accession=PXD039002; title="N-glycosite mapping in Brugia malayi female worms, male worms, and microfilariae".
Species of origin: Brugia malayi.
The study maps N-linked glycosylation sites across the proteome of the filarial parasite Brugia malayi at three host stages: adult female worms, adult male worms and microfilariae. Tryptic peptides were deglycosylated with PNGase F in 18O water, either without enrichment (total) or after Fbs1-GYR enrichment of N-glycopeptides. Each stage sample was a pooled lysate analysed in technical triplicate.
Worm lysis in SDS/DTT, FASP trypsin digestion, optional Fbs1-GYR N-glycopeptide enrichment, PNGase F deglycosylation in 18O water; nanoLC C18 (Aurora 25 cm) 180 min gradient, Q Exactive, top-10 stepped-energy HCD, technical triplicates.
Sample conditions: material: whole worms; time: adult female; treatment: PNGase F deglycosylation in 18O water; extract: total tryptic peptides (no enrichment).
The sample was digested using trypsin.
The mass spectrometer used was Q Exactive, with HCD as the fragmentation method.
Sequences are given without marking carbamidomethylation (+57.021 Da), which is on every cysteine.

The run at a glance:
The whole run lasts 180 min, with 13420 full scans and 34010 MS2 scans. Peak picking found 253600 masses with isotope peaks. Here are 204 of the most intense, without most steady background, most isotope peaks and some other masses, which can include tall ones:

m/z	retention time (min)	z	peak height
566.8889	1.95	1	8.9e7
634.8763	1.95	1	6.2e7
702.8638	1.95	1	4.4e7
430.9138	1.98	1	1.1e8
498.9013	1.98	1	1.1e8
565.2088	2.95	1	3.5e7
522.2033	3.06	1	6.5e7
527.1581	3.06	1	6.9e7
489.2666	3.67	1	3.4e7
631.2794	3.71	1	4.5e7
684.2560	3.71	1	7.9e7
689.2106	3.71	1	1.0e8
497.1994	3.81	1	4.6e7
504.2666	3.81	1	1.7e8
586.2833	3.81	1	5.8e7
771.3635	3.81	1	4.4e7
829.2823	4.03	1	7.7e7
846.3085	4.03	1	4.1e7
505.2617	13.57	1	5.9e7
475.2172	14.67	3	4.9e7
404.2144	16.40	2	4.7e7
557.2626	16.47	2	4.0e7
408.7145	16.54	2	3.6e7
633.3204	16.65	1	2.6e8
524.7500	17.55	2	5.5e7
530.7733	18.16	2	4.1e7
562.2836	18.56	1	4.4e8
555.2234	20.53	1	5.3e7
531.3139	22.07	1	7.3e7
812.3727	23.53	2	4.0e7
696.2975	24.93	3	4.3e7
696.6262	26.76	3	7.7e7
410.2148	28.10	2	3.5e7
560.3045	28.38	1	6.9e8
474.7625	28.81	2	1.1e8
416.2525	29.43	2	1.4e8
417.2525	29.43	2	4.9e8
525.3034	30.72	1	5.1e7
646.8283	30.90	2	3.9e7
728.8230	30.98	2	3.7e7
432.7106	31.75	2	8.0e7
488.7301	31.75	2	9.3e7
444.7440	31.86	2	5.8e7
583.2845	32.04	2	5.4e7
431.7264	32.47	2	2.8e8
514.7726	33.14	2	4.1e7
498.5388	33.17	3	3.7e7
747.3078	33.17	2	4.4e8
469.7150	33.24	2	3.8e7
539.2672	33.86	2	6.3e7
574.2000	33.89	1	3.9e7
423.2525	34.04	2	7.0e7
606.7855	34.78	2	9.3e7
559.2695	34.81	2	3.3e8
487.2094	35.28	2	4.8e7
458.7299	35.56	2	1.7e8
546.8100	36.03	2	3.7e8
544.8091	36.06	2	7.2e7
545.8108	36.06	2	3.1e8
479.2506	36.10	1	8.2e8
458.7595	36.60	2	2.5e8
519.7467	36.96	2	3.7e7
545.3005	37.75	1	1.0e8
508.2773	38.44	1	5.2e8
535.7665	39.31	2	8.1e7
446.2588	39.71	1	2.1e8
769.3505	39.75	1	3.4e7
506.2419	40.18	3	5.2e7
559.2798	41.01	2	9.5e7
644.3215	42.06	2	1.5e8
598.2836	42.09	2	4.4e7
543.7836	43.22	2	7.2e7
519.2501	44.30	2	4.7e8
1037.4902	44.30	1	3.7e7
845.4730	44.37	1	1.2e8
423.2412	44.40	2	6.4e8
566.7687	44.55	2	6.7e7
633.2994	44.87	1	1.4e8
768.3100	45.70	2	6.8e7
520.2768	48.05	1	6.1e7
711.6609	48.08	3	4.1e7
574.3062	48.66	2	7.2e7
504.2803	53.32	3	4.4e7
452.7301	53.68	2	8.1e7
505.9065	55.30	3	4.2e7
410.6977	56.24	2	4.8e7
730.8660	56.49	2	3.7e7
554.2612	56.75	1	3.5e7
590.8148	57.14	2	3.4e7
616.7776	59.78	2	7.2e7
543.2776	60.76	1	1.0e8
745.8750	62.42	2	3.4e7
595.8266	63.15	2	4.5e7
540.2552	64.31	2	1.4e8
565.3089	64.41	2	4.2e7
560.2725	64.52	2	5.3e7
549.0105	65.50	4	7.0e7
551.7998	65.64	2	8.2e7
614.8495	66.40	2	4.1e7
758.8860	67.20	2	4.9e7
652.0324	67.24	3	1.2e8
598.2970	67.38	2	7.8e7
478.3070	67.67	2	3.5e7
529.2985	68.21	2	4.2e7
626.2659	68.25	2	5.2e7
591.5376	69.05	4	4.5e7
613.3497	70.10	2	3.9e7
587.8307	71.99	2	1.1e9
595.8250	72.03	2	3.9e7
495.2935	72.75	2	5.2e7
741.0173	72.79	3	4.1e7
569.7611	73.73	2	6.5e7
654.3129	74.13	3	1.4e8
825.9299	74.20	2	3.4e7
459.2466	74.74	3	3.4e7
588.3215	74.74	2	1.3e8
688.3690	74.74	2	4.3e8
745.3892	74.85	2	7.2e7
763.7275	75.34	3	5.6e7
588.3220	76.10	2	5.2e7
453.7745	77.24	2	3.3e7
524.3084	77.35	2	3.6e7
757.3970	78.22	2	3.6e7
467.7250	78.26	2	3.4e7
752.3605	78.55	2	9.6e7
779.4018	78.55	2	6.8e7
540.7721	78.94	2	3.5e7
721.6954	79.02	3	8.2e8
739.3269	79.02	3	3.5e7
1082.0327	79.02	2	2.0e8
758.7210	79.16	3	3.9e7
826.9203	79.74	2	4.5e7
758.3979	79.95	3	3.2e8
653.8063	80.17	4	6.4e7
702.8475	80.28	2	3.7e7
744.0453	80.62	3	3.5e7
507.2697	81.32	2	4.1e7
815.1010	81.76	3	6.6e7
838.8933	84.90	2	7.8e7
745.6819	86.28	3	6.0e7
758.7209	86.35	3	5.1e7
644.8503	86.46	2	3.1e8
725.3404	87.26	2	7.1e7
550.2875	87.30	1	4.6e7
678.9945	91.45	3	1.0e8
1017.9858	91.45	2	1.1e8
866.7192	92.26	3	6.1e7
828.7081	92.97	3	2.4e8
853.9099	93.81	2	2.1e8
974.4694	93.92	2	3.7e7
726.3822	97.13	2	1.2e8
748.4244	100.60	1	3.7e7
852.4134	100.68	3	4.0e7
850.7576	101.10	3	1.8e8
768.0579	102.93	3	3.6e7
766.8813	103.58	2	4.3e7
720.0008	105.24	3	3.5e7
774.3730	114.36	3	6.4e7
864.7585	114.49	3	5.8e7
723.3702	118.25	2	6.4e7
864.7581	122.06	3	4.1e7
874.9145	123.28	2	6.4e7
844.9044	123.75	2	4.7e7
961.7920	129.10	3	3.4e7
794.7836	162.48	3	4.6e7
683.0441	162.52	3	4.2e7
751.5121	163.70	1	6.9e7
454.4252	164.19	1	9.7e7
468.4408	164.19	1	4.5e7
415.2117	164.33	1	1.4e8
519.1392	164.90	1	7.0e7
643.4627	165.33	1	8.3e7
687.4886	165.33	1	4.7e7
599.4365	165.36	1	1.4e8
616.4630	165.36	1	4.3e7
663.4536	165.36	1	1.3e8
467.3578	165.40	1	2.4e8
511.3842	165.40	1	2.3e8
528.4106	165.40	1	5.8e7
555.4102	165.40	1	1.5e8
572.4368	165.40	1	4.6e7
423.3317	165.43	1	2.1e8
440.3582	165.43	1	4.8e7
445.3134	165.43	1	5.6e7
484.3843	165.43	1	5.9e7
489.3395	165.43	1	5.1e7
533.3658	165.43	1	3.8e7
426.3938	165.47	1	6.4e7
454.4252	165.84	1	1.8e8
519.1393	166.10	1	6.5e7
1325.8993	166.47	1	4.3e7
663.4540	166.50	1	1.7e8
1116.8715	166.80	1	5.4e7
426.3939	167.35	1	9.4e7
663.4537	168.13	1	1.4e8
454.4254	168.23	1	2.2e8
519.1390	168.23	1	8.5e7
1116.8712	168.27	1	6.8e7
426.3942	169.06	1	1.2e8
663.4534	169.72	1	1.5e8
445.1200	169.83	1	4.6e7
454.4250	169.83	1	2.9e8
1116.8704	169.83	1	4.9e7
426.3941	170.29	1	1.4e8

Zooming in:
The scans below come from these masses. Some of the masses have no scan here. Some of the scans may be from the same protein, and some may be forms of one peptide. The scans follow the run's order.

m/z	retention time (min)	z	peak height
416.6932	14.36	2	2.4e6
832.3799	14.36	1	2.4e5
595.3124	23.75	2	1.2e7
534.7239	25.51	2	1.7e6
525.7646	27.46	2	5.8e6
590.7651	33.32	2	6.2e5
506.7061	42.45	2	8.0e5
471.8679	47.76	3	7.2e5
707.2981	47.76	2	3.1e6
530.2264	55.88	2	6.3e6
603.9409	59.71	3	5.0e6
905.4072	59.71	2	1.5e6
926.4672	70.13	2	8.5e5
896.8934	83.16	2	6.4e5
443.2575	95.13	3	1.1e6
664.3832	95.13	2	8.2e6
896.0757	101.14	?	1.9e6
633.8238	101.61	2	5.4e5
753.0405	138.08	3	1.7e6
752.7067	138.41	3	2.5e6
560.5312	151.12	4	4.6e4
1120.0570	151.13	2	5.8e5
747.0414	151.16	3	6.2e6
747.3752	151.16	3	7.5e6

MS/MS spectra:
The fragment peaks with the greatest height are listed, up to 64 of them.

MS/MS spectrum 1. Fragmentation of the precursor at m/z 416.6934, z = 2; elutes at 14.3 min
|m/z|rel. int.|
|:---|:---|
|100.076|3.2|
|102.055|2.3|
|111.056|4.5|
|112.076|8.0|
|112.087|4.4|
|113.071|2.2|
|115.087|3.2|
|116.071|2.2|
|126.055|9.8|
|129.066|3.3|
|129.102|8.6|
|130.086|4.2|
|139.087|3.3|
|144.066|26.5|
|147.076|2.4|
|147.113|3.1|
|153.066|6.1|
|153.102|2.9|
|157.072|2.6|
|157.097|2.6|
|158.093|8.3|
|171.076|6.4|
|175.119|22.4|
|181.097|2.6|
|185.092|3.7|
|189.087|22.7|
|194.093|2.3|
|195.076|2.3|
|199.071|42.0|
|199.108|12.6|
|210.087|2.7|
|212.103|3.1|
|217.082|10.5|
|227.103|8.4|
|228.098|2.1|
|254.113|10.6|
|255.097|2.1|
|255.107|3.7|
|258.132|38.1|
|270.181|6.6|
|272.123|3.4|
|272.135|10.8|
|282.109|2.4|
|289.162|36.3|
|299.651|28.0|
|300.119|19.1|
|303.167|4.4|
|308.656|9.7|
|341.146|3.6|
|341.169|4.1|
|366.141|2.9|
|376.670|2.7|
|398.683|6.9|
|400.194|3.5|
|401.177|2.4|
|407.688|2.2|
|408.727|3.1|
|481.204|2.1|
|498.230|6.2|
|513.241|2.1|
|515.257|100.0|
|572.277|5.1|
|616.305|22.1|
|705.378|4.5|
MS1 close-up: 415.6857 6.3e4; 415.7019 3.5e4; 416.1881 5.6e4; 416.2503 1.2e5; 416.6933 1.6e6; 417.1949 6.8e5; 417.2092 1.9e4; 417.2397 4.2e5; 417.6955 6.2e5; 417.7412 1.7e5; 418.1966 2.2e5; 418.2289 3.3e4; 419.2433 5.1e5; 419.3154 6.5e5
Peptide candidates:
1) DTTPENR (90%)
Ion assignments: 175.12 y1; 289.16 y2; 515.26 y4; 258.13 y4^2+; 616.31 y5; 308.66 y5^2+; 217.08 b2; 158.09 y1-17; 272.14 y2-17; 400.19 y3-18; 401.18 y3-17; 498.23 y4-17; 299.65 y5-18^2+; 199.07 b2-18; 300.12 b3-18; 189.09 a2; 407.69 p-18^2+; 181.10 internal TP-18; 199.11 internal TP; 227.10 internal PE; 341.15 internal PEN; 102.06 E immonium; 112.09 R-17 immonium

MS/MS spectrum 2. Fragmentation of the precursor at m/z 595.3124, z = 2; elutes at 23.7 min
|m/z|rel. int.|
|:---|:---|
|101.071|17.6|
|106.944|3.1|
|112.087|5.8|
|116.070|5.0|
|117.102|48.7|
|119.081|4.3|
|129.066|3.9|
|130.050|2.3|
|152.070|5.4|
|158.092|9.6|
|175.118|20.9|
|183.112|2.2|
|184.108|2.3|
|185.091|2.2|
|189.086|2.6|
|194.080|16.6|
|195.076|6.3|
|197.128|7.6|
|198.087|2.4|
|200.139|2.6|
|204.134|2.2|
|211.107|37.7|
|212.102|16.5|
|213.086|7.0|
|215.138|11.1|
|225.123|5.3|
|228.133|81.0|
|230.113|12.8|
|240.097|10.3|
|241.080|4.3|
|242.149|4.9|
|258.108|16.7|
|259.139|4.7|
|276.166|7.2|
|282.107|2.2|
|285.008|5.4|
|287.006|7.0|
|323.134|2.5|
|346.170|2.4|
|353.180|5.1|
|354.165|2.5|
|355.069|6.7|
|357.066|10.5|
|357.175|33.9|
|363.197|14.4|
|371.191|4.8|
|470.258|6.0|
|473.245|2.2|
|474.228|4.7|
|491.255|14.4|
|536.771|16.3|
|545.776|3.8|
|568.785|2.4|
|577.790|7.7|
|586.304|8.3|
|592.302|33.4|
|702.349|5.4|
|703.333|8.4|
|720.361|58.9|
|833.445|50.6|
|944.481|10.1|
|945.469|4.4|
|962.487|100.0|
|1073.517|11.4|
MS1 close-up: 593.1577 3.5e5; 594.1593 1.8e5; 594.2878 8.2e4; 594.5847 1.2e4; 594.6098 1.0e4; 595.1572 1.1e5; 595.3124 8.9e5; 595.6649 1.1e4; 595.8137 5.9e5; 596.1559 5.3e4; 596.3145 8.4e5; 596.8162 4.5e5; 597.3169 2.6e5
Peptide candidates:
1) VQEIQTQSTR (99%)
Ion assignments: 175.12 y1; 276.17 y2; 363.20 y3; 491.26 y4; 592.30 y5; 720.36 y6; 833.45 y7; 962.49 y8; 545.78 y9^2+; 228.13 b2; 357.18 b3; 470.26 b4; 158.09 y1-17; 259.14 y2-17; 346.17 y3-17; 473.25 y4-18; 474.23 y4-17; 702.35 y6-18; 703.33 y6-17; 944.48 y8-18; 1073.52 y9-17; 536.77 y9-18^2+; 211.11 b2-17; 200.14 a2; 586.30 p-18^2+; 189.09 internal ST; 212.10 internal QT-18; 230.11 internal QT; 240.10 internal QE-18; 242.15 internal IQ; 258.11 internal QE; 353.18 internal QEI-18; 371.19 internal QEI; 101.07 Q immonium; 112.09 R-17 immonium

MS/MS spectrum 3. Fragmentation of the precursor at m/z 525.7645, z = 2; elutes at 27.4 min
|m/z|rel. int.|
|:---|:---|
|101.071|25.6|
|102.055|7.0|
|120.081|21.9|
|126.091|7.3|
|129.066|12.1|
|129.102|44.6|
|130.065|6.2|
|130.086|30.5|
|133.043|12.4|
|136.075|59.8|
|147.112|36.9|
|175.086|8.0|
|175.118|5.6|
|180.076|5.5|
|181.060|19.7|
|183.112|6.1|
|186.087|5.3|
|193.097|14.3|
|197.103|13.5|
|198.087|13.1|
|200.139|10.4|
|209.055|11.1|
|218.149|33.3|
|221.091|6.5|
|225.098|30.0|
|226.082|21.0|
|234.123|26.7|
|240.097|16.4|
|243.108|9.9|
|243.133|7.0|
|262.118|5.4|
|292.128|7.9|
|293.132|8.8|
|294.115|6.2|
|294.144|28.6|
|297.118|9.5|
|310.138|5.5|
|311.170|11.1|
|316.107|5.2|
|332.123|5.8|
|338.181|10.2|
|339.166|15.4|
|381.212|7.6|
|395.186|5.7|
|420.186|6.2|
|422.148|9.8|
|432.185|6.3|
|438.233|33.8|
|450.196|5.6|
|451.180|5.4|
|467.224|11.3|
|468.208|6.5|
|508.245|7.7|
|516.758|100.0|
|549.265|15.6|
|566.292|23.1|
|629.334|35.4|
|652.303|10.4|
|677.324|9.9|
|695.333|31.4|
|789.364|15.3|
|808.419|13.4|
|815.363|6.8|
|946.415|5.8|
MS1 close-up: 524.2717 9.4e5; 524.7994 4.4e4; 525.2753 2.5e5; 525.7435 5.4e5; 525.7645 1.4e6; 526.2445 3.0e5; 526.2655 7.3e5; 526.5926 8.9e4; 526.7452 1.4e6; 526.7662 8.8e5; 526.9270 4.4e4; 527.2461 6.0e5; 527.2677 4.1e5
Peptide candidates:
1) QNLEQGYAK (99%)
Ion assignments: 147.11 y1; 218.15 y2; 381.21 y3; 438.23 y4; 566.29 y5; 695.33 y6; 808.42 y7; 243.11 b2; 129.10 y1-18; 130.09 y1-17; 200.14 y2-18; 549.27 y5-17; 677.32 y6-18; 225.10 b2-18; 226.08 b2-17; 338.18 b3-18; 339.17 b3-17; 467.22 b4-18; 468.21 b4-17; 652.30 b6-18; 815.36 b7-18; 101.07 a1; 516.76 p-18^2+; 186.09 internal QG; 193.10 internal GY-28; 221.09 internal GY; 243.13 internal LE; 292.13 internal GYA; 420.19 internal QGYA; 102.06 E immonium; 136.08 Y immonium

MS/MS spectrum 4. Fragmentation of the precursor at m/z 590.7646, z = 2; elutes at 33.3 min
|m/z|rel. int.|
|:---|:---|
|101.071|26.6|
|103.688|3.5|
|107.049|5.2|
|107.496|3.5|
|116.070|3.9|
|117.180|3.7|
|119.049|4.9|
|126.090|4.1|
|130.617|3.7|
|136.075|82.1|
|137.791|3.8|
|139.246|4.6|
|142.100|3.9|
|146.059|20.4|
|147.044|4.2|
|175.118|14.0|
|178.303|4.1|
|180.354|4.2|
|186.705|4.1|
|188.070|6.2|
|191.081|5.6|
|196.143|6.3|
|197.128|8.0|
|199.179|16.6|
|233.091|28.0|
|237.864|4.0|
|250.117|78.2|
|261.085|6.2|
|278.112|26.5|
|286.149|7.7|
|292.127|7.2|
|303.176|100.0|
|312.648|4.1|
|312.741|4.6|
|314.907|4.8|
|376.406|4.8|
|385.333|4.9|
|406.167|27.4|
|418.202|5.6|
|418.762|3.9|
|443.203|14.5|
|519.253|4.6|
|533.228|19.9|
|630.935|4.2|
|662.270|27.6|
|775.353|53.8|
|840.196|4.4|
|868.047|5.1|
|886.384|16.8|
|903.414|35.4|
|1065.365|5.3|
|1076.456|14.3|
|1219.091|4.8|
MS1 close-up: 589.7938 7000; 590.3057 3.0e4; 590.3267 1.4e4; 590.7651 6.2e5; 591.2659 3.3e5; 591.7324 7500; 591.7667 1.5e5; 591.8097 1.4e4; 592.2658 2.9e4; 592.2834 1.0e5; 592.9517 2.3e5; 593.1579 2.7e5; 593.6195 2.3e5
Peptide candidates:
1) NYQLEDDQR (99%)
Ion assignments: 175.12 y1; 303.18 y2; 418.20 y3; 533.23 y4; 662.27 y5; 775.35 y6; 903.41 y7; 278.11 b2; 406.17 b3; 519.25 b4; 286.15 y2-17; 886.38 y7-17; 443.20 y7-18^2+; 261.09 b2-17; 250.12 a2; 292.13 internal YQ; 101.07 Q immonium; 136.08 Y immonium

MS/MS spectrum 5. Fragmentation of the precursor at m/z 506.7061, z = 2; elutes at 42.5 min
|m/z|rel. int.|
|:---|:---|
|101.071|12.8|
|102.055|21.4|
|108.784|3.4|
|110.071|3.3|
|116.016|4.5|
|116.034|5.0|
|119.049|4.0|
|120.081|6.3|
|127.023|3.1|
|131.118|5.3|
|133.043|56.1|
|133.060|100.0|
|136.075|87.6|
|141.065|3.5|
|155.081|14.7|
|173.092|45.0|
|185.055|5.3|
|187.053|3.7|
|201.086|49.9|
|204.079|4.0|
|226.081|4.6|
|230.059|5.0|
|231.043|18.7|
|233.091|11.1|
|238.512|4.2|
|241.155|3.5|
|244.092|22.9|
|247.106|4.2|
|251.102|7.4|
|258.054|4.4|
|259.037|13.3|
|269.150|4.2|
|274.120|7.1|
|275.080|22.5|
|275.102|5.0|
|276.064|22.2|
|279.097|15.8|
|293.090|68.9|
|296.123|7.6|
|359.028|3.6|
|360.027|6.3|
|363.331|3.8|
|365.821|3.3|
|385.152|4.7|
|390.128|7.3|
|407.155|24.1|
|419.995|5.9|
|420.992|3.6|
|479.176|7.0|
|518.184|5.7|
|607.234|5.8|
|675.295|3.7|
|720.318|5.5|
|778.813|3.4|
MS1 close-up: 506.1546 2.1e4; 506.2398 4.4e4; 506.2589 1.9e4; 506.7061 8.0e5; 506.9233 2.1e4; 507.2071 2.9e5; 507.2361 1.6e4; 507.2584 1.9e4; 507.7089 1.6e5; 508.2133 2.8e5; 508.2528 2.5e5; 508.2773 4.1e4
Peptide candidates:
1) AEYDQICN (98%)
Ion assignments: 133.06 y1; 293.09 y2; 201.09 b2; 479.18 b4; 607.23 b5; 720.32 b6; 116.03 y1-17; 275.08 y2-18; 276.06 y2-17; 173.09 a2; 244.09 internal DQ; 251.10 internal YD-28; 274.12 internal IC; 279.10 internal YD; 407.16 internal YDQ; 101.07 Q immonium; 102.06 E immonium; 133.04 C(cam) immonium; 136.08 Y immonium

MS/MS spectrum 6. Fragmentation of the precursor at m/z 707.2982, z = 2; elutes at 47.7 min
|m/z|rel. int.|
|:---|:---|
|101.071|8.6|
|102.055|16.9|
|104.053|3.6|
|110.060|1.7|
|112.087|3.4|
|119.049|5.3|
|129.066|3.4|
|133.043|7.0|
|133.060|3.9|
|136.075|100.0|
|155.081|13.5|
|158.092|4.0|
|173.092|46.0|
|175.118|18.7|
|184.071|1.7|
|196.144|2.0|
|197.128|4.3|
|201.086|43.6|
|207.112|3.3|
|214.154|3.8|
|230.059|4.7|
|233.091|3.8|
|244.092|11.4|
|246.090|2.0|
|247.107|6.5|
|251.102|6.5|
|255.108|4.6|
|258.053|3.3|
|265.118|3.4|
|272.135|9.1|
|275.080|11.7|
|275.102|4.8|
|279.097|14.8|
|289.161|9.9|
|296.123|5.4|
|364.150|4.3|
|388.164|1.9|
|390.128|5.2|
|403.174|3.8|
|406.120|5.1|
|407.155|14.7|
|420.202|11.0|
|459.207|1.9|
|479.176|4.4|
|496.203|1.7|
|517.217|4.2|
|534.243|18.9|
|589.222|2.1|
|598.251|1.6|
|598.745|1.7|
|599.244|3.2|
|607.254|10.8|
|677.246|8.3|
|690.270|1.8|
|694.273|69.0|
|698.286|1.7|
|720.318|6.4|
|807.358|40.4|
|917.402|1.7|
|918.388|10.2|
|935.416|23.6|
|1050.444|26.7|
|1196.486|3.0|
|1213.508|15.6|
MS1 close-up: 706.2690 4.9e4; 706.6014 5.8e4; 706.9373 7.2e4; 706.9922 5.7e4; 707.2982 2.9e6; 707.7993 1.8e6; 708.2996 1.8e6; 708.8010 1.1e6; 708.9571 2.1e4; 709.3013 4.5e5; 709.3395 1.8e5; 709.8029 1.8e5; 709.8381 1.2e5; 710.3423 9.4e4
Compared with scan 5, this peptide measures about 401.18 Da heavier. Recurring here: that scan's b2, b4 and b6. Moved by the same mass: scan 5's y1 to 534.24 (y4 here), y2 to 694.27 (y5 here).
Peptide candidates:
1) AEYDQICNMNR (99%)
Ion assignments: 175.12 y1; 289.16 y2; 420.20 y3; 534.24 y4; 694.27 y5; 807.36 y6; 935.42 y7; 1050.44 y8; 1213.51 y9; 607.25 y9^2+; 201.09 b2; 364.15 b3; 479.18 b4; 720.32 b6; 158.09 y1-17; 272.14 y2-17; 403.17 y3-17; 517.22 y4-17; 677.25 y5-17; 918.39 y7-17; 1196.49 y9-17; 598.25 y9-18^2+; 598.75 y9-17^2+; 589.22 b5-18; 173.09 a2; 698.29 p-18^2+; 244.09 internal DQ; 246.09 internal NM; 251.10 internal YD-28; 275.08 internal CN; 279.10 internal YD; 388.16 internal ICN; 406.12 internal CNM; 407.16 internal YDQ; 101.07 Q immonium; 102.06 E immonium; 104.05 M immonium; 112.09 R-17 immonium; 133.04 C(cam) immonium; 136.08 Y immonium

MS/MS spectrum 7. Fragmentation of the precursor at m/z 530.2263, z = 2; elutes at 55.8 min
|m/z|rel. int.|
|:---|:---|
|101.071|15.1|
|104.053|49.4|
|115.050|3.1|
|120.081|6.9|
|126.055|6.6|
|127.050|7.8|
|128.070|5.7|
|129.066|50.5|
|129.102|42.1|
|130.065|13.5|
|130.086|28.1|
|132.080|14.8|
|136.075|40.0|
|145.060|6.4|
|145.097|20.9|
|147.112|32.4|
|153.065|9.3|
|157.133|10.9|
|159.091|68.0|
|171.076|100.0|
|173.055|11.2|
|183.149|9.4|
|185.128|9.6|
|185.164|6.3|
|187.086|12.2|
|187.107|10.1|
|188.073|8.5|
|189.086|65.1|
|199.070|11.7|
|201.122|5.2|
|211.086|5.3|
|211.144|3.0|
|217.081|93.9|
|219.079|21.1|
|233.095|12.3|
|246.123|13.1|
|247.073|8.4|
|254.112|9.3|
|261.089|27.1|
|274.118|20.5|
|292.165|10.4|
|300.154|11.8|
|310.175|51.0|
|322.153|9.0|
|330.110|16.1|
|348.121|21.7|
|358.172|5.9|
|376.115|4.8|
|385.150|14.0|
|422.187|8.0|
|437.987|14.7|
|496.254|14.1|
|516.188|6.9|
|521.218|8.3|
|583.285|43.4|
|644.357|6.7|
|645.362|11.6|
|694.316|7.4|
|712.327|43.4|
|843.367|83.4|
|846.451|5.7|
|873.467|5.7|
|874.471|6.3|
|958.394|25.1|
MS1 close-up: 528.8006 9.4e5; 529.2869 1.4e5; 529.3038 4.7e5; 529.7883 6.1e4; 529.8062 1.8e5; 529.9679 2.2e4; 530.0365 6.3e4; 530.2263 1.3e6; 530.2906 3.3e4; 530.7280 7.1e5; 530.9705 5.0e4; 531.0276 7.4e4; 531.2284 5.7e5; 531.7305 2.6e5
Peptide candidates:
1) TDMESWYK (99%)
Ion assignments: 147.11 y1; 310.18 y2; 496.25 y3; 583.29 y4; 712.33 y5; 843.37 y6; 422.19 y6^2+; 958.39 y7; 217.08 b2; 348.12 b3; 129.10 y1-18; 130.09 y1-17; 292.17 y2-18; 694.32 y5-18; 199.07 b2-18; 330.11 b3-18; 189.09 a2; 521.22 p-18^2+; 219.08 internal DM-28; 233.10 internal ME-28; 246.12 internal SW-28; 247.07 internal DM; 261.09 internal ME; 274.12 internal SW; 376.12 internal DME; 104.05 M immonium; 136.08 Y immonium; 159.09 W immonium

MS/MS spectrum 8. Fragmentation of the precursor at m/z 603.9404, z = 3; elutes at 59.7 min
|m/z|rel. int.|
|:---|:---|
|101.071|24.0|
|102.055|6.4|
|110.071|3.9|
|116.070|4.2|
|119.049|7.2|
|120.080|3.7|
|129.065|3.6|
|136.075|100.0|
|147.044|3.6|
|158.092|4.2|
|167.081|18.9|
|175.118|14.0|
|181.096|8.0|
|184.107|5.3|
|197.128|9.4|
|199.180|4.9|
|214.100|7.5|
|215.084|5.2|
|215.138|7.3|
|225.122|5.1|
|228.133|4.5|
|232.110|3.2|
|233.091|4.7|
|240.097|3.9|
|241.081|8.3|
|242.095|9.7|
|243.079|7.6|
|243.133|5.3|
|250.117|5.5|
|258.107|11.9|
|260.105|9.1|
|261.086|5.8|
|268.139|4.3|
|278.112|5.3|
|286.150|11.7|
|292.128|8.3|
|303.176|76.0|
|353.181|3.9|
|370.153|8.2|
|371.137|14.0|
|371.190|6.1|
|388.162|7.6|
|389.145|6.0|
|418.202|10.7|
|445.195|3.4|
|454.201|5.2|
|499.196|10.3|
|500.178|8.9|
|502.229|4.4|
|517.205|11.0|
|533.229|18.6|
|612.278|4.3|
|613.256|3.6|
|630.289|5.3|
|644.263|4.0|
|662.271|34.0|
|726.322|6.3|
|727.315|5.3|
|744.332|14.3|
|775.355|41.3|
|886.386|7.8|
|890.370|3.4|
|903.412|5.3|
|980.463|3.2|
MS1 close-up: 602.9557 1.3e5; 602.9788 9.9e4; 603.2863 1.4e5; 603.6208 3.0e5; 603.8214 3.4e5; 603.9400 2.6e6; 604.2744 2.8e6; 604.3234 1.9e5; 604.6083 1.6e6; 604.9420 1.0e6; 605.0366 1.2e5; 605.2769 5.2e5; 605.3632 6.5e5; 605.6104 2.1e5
Against scan 4, the neutral mass is about 629.28 Da heavier. The peaks in common include scan 4's y1, y2, y3, y4, y5, y6 and y7.
Peptide candidates:
1) QMQELNYQLEDDQR (99%)
Ion assignments: 175.12 y1; 303.18 y2; 418.20 y3; 533.23 y4; 662.27 y5; 775.36 y6; 903.41 y7; 260.11 b2; 388.16 b3; 517.21 b4; 630.29 b5; 744.33 b6; 158.09 y1-17; 286.15 y2-17; 644.26 y5-18; 886.39 y7-17; 242.10 b2-18; 243.08 b2-17; 370.15 b3-18; 371.14 b3-17; 499.20 b4-18; 500.18 b4-17; 612.28 b5-18; 613.26 b5-17; 726.32 b6-18; 890.37 b7-17; 101.07 a1; 232.11 a2; 215.14 internal EL-28; 225.12 internal EL-18; 228.13 internal LN; 240.10 internal QE-18; 243.13 internal EL; 250.12 internal NY-28; 258.11 internal QE; 278.11 internal NY; 292.13 internal YQ; 353.18 internal QEL-18; 371.19 internal QEL; 389.15 internal MQE; 502.23 internal MQEL; 102.06 E immonium; 136.08 Y immonium

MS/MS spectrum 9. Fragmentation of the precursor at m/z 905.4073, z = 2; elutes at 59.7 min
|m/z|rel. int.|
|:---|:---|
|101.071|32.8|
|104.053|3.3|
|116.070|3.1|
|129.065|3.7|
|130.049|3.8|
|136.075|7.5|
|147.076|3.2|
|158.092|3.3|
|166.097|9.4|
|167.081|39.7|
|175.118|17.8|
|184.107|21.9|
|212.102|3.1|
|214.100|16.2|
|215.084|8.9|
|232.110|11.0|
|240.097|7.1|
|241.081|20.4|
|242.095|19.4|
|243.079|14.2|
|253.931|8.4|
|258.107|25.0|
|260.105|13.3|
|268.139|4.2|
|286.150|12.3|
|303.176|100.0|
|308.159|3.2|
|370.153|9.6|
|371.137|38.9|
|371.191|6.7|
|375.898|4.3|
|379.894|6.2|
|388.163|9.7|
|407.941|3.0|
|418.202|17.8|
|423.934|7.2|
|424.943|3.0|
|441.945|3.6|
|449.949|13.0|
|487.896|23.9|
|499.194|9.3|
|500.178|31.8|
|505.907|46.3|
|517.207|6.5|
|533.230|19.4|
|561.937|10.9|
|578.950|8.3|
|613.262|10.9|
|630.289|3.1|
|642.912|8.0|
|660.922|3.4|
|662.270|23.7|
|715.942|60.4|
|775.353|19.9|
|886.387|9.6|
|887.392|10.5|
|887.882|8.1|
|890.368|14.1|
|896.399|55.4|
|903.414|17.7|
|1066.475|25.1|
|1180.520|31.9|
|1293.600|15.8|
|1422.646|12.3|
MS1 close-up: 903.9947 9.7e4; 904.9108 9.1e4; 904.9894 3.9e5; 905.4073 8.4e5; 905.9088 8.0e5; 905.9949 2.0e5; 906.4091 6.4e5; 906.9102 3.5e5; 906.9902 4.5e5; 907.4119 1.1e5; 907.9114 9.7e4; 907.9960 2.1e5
The same neutral mass as scan 8, in a different charge state and at about the same time. Shared peaks include scan 8's b5, y1, y2, y3, y4, y5, y6 and y7.
Peptide candidates:
1) QMQELNYQLEDDQR (99%)
Ion assignments: 175.12 y1; 303.18 y2; 418.20 y3; 533.23 y4; 662.27 y5; 775.35 y6; 903.41 y7; 1066.48 y8; 1180.52 y9; 1293.60 y10; 1422.65 y11; 260.11 b2; 388.16 b3; 517.21 b4; 630.29 b5; 158.09 y1-17; 286.15 y2-17; 886.39 y7-17; 242.10 b2-18; 243.08 b2-17; 370.15 b3-18; 371.14 b3-17; 499.19 b4-18; 500.18 b4-17; 613.26 b5-17; 890.37 b7-17; 101.07 a1; 232.11 a2; 896.40 p-18^2+; 240.10 internal QE-18; 258.11 internal QE; 371.19 internal QEL; 104.05 M immonium; 136.08 Y immonium; 887.39 y7-17 M+1

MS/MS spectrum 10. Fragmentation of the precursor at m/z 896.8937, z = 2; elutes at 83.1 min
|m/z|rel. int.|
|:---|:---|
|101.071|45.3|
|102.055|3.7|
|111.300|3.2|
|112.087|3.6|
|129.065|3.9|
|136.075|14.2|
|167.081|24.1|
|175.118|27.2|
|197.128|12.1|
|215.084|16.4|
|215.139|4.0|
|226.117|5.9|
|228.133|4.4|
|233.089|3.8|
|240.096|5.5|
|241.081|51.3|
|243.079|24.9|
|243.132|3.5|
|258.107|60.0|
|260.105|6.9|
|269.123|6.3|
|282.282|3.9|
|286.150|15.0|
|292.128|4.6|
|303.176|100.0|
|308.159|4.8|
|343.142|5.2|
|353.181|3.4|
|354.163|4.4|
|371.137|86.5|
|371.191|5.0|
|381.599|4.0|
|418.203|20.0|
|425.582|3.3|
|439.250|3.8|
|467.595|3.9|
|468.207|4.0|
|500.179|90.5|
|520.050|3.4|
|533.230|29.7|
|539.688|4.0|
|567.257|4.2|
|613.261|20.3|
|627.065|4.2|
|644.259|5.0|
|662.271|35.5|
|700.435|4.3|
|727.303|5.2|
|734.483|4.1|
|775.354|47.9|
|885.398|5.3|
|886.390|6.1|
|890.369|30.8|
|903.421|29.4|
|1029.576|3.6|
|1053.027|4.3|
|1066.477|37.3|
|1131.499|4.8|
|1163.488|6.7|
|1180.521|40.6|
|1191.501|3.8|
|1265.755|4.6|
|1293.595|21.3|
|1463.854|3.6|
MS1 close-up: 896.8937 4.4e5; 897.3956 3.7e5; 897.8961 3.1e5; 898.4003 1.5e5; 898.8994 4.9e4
Relative to scan 8, this peptide measures about 17.03 Da lighter. Shared peaks include that scan's y1, y2, y3, y4, y5, y6 and y7. Moved by the same mass: scan 8's b2 to 243.08, b3 to 371.14, b4 to 500.18, b5 to 613.26, b6 to 727.30.
Peptide candidates:
1) (pyro)-QMQELNYQLEDDQR (99%)
Ion assignments: 175.12 y1; 303.18 y2; 418.20 y3; 533.23 y4; 662.27 y5; 775.35 y6; 903.42 y7; 1066.48 y8; 1180.52 y9; 1293.60 y10; 243.08 b2; 371.14 b3; 500.18 b4; 613.26 b5; 727.30 b6; 890.37 b7; 1131.50 b9; 286.15 y2-17; 644.26 y5-18; 885.40 y7-18; 886.39 y7-17; 1163.49 y9-17; 215.08 a2; 343.14 a3; 215.14 internal EL-28; 228.13 internal LN; 240.10 internal QE-18; 243.13 internal EL; 258.11 internal QE; 260.11 internal MQ; 292.13 internal YQ; 353.18 internal QEL-18; 371.19 internal QEL; 101.07 Q immonium; 102.06 E immonium; 112.09 R-17 immonium; 136.08 Y immonium

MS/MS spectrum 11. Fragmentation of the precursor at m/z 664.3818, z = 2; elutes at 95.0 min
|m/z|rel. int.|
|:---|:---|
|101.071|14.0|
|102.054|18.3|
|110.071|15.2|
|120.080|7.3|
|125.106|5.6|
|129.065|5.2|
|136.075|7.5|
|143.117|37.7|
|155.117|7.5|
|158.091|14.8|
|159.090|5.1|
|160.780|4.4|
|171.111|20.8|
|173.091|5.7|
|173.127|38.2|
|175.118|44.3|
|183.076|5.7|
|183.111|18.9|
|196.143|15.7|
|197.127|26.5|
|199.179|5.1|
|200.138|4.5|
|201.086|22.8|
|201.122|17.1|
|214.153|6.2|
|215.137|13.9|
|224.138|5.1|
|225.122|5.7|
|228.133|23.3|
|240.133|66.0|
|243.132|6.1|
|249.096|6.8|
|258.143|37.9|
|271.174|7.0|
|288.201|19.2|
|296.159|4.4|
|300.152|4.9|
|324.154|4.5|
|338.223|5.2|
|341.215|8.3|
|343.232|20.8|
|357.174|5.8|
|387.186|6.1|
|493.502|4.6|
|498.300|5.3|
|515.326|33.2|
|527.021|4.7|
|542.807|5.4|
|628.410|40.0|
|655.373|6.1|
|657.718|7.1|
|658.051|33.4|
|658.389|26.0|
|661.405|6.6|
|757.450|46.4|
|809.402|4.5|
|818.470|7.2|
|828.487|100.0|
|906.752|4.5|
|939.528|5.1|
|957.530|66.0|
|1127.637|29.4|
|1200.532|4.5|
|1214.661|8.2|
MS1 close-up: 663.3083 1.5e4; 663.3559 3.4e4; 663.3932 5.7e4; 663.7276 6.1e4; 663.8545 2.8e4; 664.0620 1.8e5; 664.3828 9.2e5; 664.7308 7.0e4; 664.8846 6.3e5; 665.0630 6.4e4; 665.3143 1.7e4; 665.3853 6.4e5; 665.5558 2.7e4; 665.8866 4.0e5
Peptide candidates:
1) LSGLEAEINLLR (99%)
Ion assignments: 175.12 y1; 288.20 y2; 515.33 y4; 628.41 y5; 757.45 y6; 828.49 y7; 957.53 y8; 1127.64 y10; 1214.66 y11; 201.12 b2; 258.14 b3; 158.09 y1-17; 271.17 y2-17; 498.30 y4-17; 183.11 b2-18; 240.13 b3-18; 173.13 a2; 655.37 p-18^2+; 143.12 internal GL-28; 171.11 internal GL; 173.09 internal EA-28; 183.08 internal EA-18; 200.14 internal IN-28; 201.09 internal EA; 215.14 internal LE-28; 225.12 internal LE-18; 228.13 internal IN; 243.13 internal LE; 300.15 internal GLE; 341.22 internal INL; 357.17 internal EIN; 387.19 internal SGLE; 102.05 E immonium

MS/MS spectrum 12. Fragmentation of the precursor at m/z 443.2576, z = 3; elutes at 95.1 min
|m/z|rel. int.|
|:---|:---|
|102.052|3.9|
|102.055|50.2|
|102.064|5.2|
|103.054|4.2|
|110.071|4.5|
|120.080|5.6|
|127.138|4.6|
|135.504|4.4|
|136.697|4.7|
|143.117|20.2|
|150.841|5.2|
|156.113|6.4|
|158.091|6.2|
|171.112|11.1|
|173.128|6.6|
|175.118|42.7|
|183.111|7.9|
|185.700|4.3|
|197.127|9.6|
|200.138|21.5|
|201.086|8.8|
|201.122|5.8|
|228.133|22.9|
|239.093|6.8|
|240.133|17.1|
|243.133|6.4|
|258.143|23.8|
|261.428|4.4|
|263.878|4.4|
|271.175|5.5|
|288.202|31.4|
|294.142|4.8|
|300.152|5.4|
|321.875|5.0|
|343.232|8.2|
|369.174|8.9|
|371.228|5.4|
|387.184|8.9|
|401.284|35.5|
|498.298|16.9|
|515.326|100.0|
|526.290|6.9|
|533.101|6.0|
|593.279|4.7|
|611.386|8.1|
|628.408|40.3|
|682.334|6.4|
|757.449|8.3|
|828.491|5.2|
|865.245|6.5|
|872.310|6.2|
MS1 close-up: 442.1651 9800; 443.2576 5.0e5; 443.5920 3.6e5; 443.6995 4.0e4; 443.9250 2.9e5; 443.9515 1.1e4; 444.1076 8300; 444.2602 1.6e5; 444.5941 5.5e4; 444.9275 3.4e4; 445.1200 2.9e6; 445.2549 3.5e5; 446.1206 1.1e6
The same neutral mass as scan 11, at another charge and at about the same time. Recurring here: that scan's b2, b3, y1, y2, y4, y5, y6 and y7.
Peptide candidates:
1) LSGLEAEINLLR (99%)
Ion assignments: 175.12 y1; 288.20 y2; 401.28 y3; 515.33 y4; 628.41 y5; 757.45 y6; 828.49 y7; 201.12 b2; 258.14 b3; 371.23 b4; 158.09 y1-17; 271.18 y2-17; 498.30 y4-17; 611.39 y5-17; 183.11 b2-18; 240.13 b3-18; 682.33 b7-18; 173.13 a2; 343.23 a4; 143.12 internal GL-28; 171.11 internal GL; 200.14 internal IN-28; 201.09 internal EA; 228.13 internal IN; 243.13 internal LE; 300.15 internal GLE; 387.18 internal SGLE; 102.06 E immonium

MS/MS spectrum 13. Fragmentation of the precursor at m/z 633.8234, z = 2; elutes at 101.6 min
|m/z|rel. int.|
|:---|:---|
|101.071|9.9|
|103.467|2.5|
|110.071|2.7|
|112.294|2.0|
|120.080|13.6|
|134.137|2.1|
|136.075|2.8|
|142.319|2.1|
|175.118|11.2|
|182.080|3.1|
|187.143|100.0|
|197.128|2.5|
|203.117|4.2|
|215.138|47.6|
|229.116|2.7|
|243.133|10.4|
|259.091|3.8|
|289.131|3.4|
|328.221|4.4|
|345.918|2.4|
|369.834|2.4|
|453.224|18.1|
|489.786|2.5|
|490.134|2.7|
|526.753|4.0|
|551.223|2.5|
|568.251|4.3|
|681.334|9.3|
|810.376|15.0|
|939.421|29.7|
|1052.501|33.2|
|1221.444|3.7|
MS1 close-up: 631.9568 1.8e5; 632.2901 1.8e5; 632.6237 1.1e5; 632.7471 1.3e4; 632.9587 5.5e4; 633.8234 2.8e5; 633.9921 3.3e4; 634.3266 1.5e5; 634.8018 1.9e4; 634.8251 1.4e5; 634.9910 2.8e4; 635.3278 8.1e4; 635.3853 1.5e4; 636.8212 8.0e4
Peptide candidates:
1) TLLEEIDFMR (99%)
Ion assignments: 175.12 y1; 453.22 y3; 568.25 y4; 681.33 y5; 810.38 y6; 939.42 y7; 1052.50 y8; 526.75 y8^2+; 215.14 b2; 328.22 b3; 289.13 y2-17; 551.22 y4-17; 197.13 b2-18; 187.14 a2; 229.12 internal ID; 243.13 internal LE; 259.09 internal EE; 120.08 F immonium

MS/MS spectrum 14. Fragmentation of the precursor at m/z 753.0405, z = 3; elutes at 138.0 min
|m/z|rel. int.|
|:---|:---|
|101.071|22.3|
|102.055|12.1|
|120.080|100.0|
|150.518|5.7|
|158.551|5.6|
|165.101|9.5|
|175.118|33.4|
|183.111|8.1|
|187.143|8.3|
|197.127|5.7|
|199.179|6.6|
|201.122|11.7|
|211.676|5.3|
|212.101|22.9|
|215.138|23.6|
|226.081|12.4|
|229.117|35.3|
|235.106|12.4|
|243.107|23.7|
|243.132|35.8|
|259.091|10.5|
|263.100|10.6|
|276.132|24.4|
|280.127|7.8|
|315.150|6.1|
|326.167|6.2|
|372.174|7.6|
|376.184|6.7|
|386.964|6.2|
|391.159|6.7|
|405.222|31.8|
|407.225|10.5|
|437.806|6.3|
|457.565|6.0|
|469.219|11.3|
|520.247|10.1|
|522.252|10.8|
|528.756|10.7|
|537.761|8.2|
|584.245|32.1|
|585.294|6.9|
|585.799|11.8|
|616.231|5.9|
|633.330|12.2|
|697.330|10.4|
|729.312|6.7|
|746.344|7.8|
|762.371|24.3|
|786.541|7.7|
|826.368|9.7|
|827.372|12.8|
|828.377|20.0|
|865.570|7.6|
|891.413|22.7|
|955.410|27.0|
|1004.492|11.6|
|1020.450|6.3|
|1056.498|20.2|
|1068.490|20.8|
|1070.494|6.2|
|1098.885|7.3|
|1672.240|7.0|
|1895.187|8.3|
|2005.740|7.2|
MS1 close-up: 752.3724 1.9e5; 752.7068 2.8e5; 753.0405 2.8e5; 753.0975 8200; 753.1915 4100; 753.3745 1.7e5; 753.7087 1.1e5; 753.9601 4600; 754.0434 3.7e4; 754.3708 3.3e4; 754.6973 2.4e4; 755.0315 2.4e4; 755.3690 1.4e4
Peptide candidates:
1) IDFQNQVQTLLEEIDFM(ox)R as its M+2 isotope (99%)
Ion assignments: 175.12 y1; 469.22 y3; 584.25 y4; 697.33 y5; 826.37 y6; 955.41 y7; 1068.49 y8; 229.12 b2; 376.18 b3; 746.34 b6; 405.22 y3-64; 520.25 y4-64; 633.33 y5-64; 762.37 y6-64; 891.41 y7-64; 1004.49 y8-64; 729.31 b6-17; 828.38 b7-17; 1056.50 b9-18; 201.12 a2; 372.17 internal LEE; 391.16 internal DFQ; 101.07 Q immonium; 102.06 E immonium; 120.08 F immonium; 827.37 y6 M+1

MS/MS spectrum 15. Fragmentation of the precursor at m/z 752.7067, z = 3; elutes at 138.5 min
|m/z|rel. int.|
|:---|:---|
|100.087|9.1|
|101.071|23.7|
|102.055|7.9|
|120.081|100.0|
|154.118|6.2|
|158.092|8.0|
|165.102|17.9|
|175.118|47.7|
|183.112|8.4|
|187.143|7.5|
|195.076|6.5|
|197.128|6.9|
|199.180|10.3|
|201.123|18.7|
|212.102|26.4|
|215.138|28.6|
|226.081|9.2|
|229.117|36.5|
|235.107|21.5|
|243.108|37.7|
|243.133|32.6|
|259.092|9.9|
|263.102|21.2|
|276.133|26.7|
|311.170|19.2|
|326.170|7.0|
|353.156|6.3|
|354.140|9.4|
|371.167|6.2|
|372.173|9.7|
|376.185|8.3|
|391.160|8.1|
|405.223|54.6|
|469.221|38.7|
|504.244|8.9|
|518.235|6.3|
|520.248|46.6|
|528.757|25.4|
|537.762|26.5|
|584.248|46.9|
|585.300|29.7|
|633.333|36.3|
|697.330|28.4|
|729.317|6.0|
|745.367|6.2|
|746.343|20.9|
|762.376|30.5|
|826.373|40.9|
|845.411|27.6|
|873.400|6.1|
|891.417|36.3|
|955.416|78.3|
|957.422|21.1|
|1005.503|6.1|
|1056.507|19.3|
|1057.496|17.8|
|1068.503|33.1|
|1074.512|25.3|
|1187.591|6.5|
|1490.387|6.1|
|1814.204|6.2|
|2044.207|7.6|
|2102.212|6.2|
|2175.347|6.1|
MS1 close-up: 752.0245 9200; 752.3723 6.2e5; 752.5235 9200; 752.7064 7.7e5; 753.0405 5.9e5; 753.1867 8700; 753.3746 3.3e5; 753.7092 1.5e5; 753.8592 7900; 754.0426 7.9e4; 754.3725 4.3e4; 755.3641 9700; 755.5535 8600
Peptide candidates:
1) IDFQNQVQTLLEEIDFM(ox)R as its M+1 isotope (99%)
Ion assignments: 175.12 y1; 469.22 y3; 584.25 y4; 697.33 y5; 826.37 y6; 955.42 y7; 1068.50 y8; 229.12 b2; 376.19 b3; 504.24 b4; 746.34 b6; 845.41 b7; 1074.51 b9; 1187.59 b10; 158.09 y1-17; 405.22 y3-64; 520.25 y4-64; 633.33 y5-64; 762.38 y6-64; 891.42 y7-64; 729.32 b6-17; 1056.51 b9-18; 1057.50 b9-17; 201.12 a2; 187.14 internal TL-28; 197.13 internal TL-18; 215.14 internal TL; 235.11 internal DF-28; 243.11 internal QN; 243.13 internal LE; 259.09 internal EE; 263.10 internal DF; 276.13 internal FQ; 371.17 internal QNQ; 372.17 internal LEE; 391.16 internal DFQ; 518.24 internal FQNQ; 101.07 Q immonium; 102.06 E immonium; 120.08 F immonium

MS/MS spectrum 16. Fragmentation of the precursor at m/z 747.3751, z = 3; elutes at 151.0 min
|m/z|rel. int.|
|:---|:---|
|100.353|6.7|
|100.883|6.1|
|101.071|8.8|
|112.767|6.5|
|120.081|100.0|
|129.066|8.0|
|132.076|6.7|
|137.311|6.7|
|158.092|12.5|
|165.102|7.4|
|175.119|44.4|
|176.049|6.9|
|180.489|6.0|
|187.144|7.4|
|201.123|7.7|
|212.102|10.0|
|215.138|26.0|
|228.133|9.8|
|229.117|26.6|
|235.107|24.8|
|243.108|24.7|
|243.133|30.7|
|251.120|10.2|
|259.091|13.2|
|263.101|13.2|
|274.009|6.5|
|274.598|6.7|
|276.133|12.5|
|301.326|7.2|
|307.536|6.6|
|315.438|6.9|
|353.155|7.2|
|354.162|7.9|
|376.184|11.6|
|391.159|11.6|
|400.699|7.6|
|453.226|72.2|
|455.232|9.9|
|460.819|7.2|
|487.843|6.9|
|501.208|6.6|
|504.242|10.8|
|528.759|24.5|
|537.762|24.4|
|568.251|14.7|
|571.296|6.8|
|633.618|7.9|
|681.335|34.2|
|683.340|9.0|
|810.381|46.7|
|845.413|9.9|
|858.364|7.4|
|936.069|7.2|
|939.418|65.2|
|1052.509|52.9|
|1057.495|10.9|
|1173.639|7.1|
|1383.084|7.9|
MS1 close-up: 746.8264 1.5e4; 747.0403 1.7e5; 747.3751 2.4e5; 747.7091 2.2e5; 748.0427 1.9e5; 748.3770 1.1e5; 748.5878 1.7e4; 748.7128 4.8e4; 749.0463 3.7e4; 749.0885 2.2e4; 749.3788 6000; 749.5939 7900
Peptide candidates:
1) IDFQNQVQTLLEEIDFMR as its M+1 isotope (99%)
Ion assignments: 175.12 y1; 453.23 y3; 568.25 y4; 681.34 y5; 810.38 y6; 939.42 y7; 1052.51 y8; 229.12 b2; 376.18 b3; 504.24 b4; 845.41 b7; 158.09 y1-17; 1057.50 b9-17; 201.12 a2; 187.14 internal TL-28; 215.14 internal TL; 228.13 internal QV; 235.11 internal DF-28; 243.11 internal QN; 243.13 internal LE; 259.09 internal EE; 263.10 internal DF; 276.13 internal FQ; 391.16 internal DFQ; 101.07 Q immonium; 120.08 F immonium

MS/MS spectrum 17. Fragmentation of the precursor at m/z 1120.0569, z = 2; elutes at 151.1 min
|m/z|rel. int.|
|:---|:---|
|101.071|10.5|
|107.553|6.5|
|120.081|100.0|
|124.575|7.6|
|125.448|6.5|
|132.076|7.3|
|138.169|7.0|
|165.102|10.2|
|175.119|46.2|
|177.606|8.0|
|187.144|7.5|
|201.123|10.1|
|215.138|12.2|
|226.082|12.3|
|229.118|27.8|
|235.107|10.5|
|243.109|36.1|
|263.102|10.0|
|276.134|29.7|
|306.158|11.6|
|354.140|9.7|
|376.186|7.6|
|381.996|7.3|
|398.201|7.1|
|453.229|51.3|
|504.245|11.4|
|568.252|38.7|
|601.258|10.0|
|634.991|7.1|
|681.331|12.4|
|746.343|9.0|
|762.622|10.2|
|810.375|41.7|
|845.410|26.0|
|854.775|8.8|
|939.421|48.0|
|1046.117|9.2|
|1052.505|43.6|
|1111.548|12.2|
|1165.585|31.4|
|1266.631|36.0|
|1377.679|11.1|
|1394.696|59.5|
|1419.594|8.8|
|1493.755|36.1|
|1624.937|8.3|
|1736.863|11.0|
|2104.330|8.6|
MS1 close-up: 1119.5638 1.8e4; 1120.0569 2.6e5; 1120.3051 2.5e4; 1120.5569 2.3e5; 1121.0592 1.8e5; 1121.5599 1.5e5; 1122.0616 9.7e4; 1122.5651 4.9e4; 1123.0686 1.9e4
Compared with scan 13, this peptide measures about 972.47 Da heavier. Shared peaks include scan 13's y1, y3, y4, y5, y6, y7 and y8.
Peptide candidates:
1) IDFQNQVQTLLEEIDFMR (99%)
Ion assignments: 175.12 y1; 306.16 y2; 453.23 y3; 568.25 y4; 681.33 y5; 810.38 y6; 939.42 y7; 1052.51 y8; 1165.59 y9; 1266.63 y10; 1394.70 y11; 1493.76 y12; 229.12 b2; 376.19 b3; 504.25 b4; 746.34 b6; 845.41 b7; 1377.68 y11-17; 601.26 b5-17; 201.12 a2; 1111.55 p-17^2+; 187.14 internal TL-28; 215.14 internal TL; 235.11 internal DF-28; 243.11 internal QN; 263.10 internal DF; 276.13 internal FQ; 101.07 Q immonium; 120.08 F immonium

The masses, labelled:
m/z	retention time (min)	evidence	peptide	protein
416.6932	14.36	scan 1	DTTPENR	Uncharacterized protein (A0A4E9F1V6)
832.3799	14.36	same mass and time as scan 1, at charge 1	DTTPENR	Uncharacterized protein (A0A4E9F1V6)
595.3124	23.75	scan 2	VQEIQTQSTR	Uncharacterized protein (A0A4E9F1V6)
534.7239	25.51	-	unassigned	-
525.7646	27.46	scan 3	QNLEQGYAK	Uncharacterized protein (A0A4E9F1V6)
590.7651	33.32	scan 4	NYQLEDDQR	Uncharacterized protein (A0A4E9F1V6)
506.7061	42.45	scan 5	AEYDQICN	Uncharacterized protein (A0A4E9F1V6)
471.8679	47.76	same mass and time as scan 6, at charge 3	AEYDQICNMNR	Uncharacterized protein (A0A4E9F1V6)
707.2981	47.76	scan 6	AEYDQICNMNR	Uncharacterized protein (A0A4E9F1V6)
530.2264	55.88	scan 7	TDMESWYK	Uncharacterized protein (A0A4E9F1V6)
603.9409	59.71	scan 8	QMQELNYQLEDDQR	Uncharacterized protein (A0A4E9F1V6)
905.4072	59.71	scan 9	QMQELNYQLEDDQR	Uncharacterized protein (A0A4E9F1V6)
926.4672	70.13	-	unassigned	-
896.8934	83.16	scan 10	(pyro)-QMQELNYQLEDDQR	Uncharacterized protein (A0A4E9F1V6)
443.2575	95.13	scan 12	LSGLEAEINLLR	Uncharacterized protein (A0A4E9F1V6)
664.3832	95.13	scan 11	LSGLEAEINLLR	Uncharacterized protein (A0A4E9F1V6)
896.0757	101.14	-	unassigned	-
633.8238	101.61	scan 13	TLLEEIDFMR	Uncharacterized protein (A0A4E9F1V6)
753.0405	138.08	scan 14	IDFQNQVQTLLEEIDFM(ox)R as its M+2 isotope	Uncharacterized protein (A0A4E9F1V6)
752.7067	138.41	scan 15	IDFQNQVQTLLEEIDFM(ox)R as its M+1 isotope	Uncharacterized protein (A0A4E9F1V6)
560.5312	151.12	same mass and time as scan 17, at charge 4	IDFQNQVQTLLEEIDFMR	Uncharacterized protein (A0A4E9F1V6)
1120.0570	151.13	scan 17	IDFQNQVQTLLEEIDFMR	Uncharacterized protein (A0A4E9F1V6)
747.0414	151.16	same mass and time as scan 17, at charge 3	IDFQNQVQTLLEEIDFMR	Uncharacterized protein (A0A4E9F1V6)
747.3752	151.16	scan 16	IDFQNQVQTLLEEIDFMR as its M+1 isotope	Uncharacterized protein (A0A4E9F1V6)

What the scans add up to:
- Scans 1, 2, 3, 4, 5, 6, 7, 8, 9, 10, 11, 12, 13, 14, 15, 16 and 17: 11 peptides of Uncharacterized protein (Bm12386, A0A4E9F1V6). These scans cover residues 903-914, 953-970, 987-993, 1009-1027, 1030-1048 and 1078-1091 of its 1301 residues.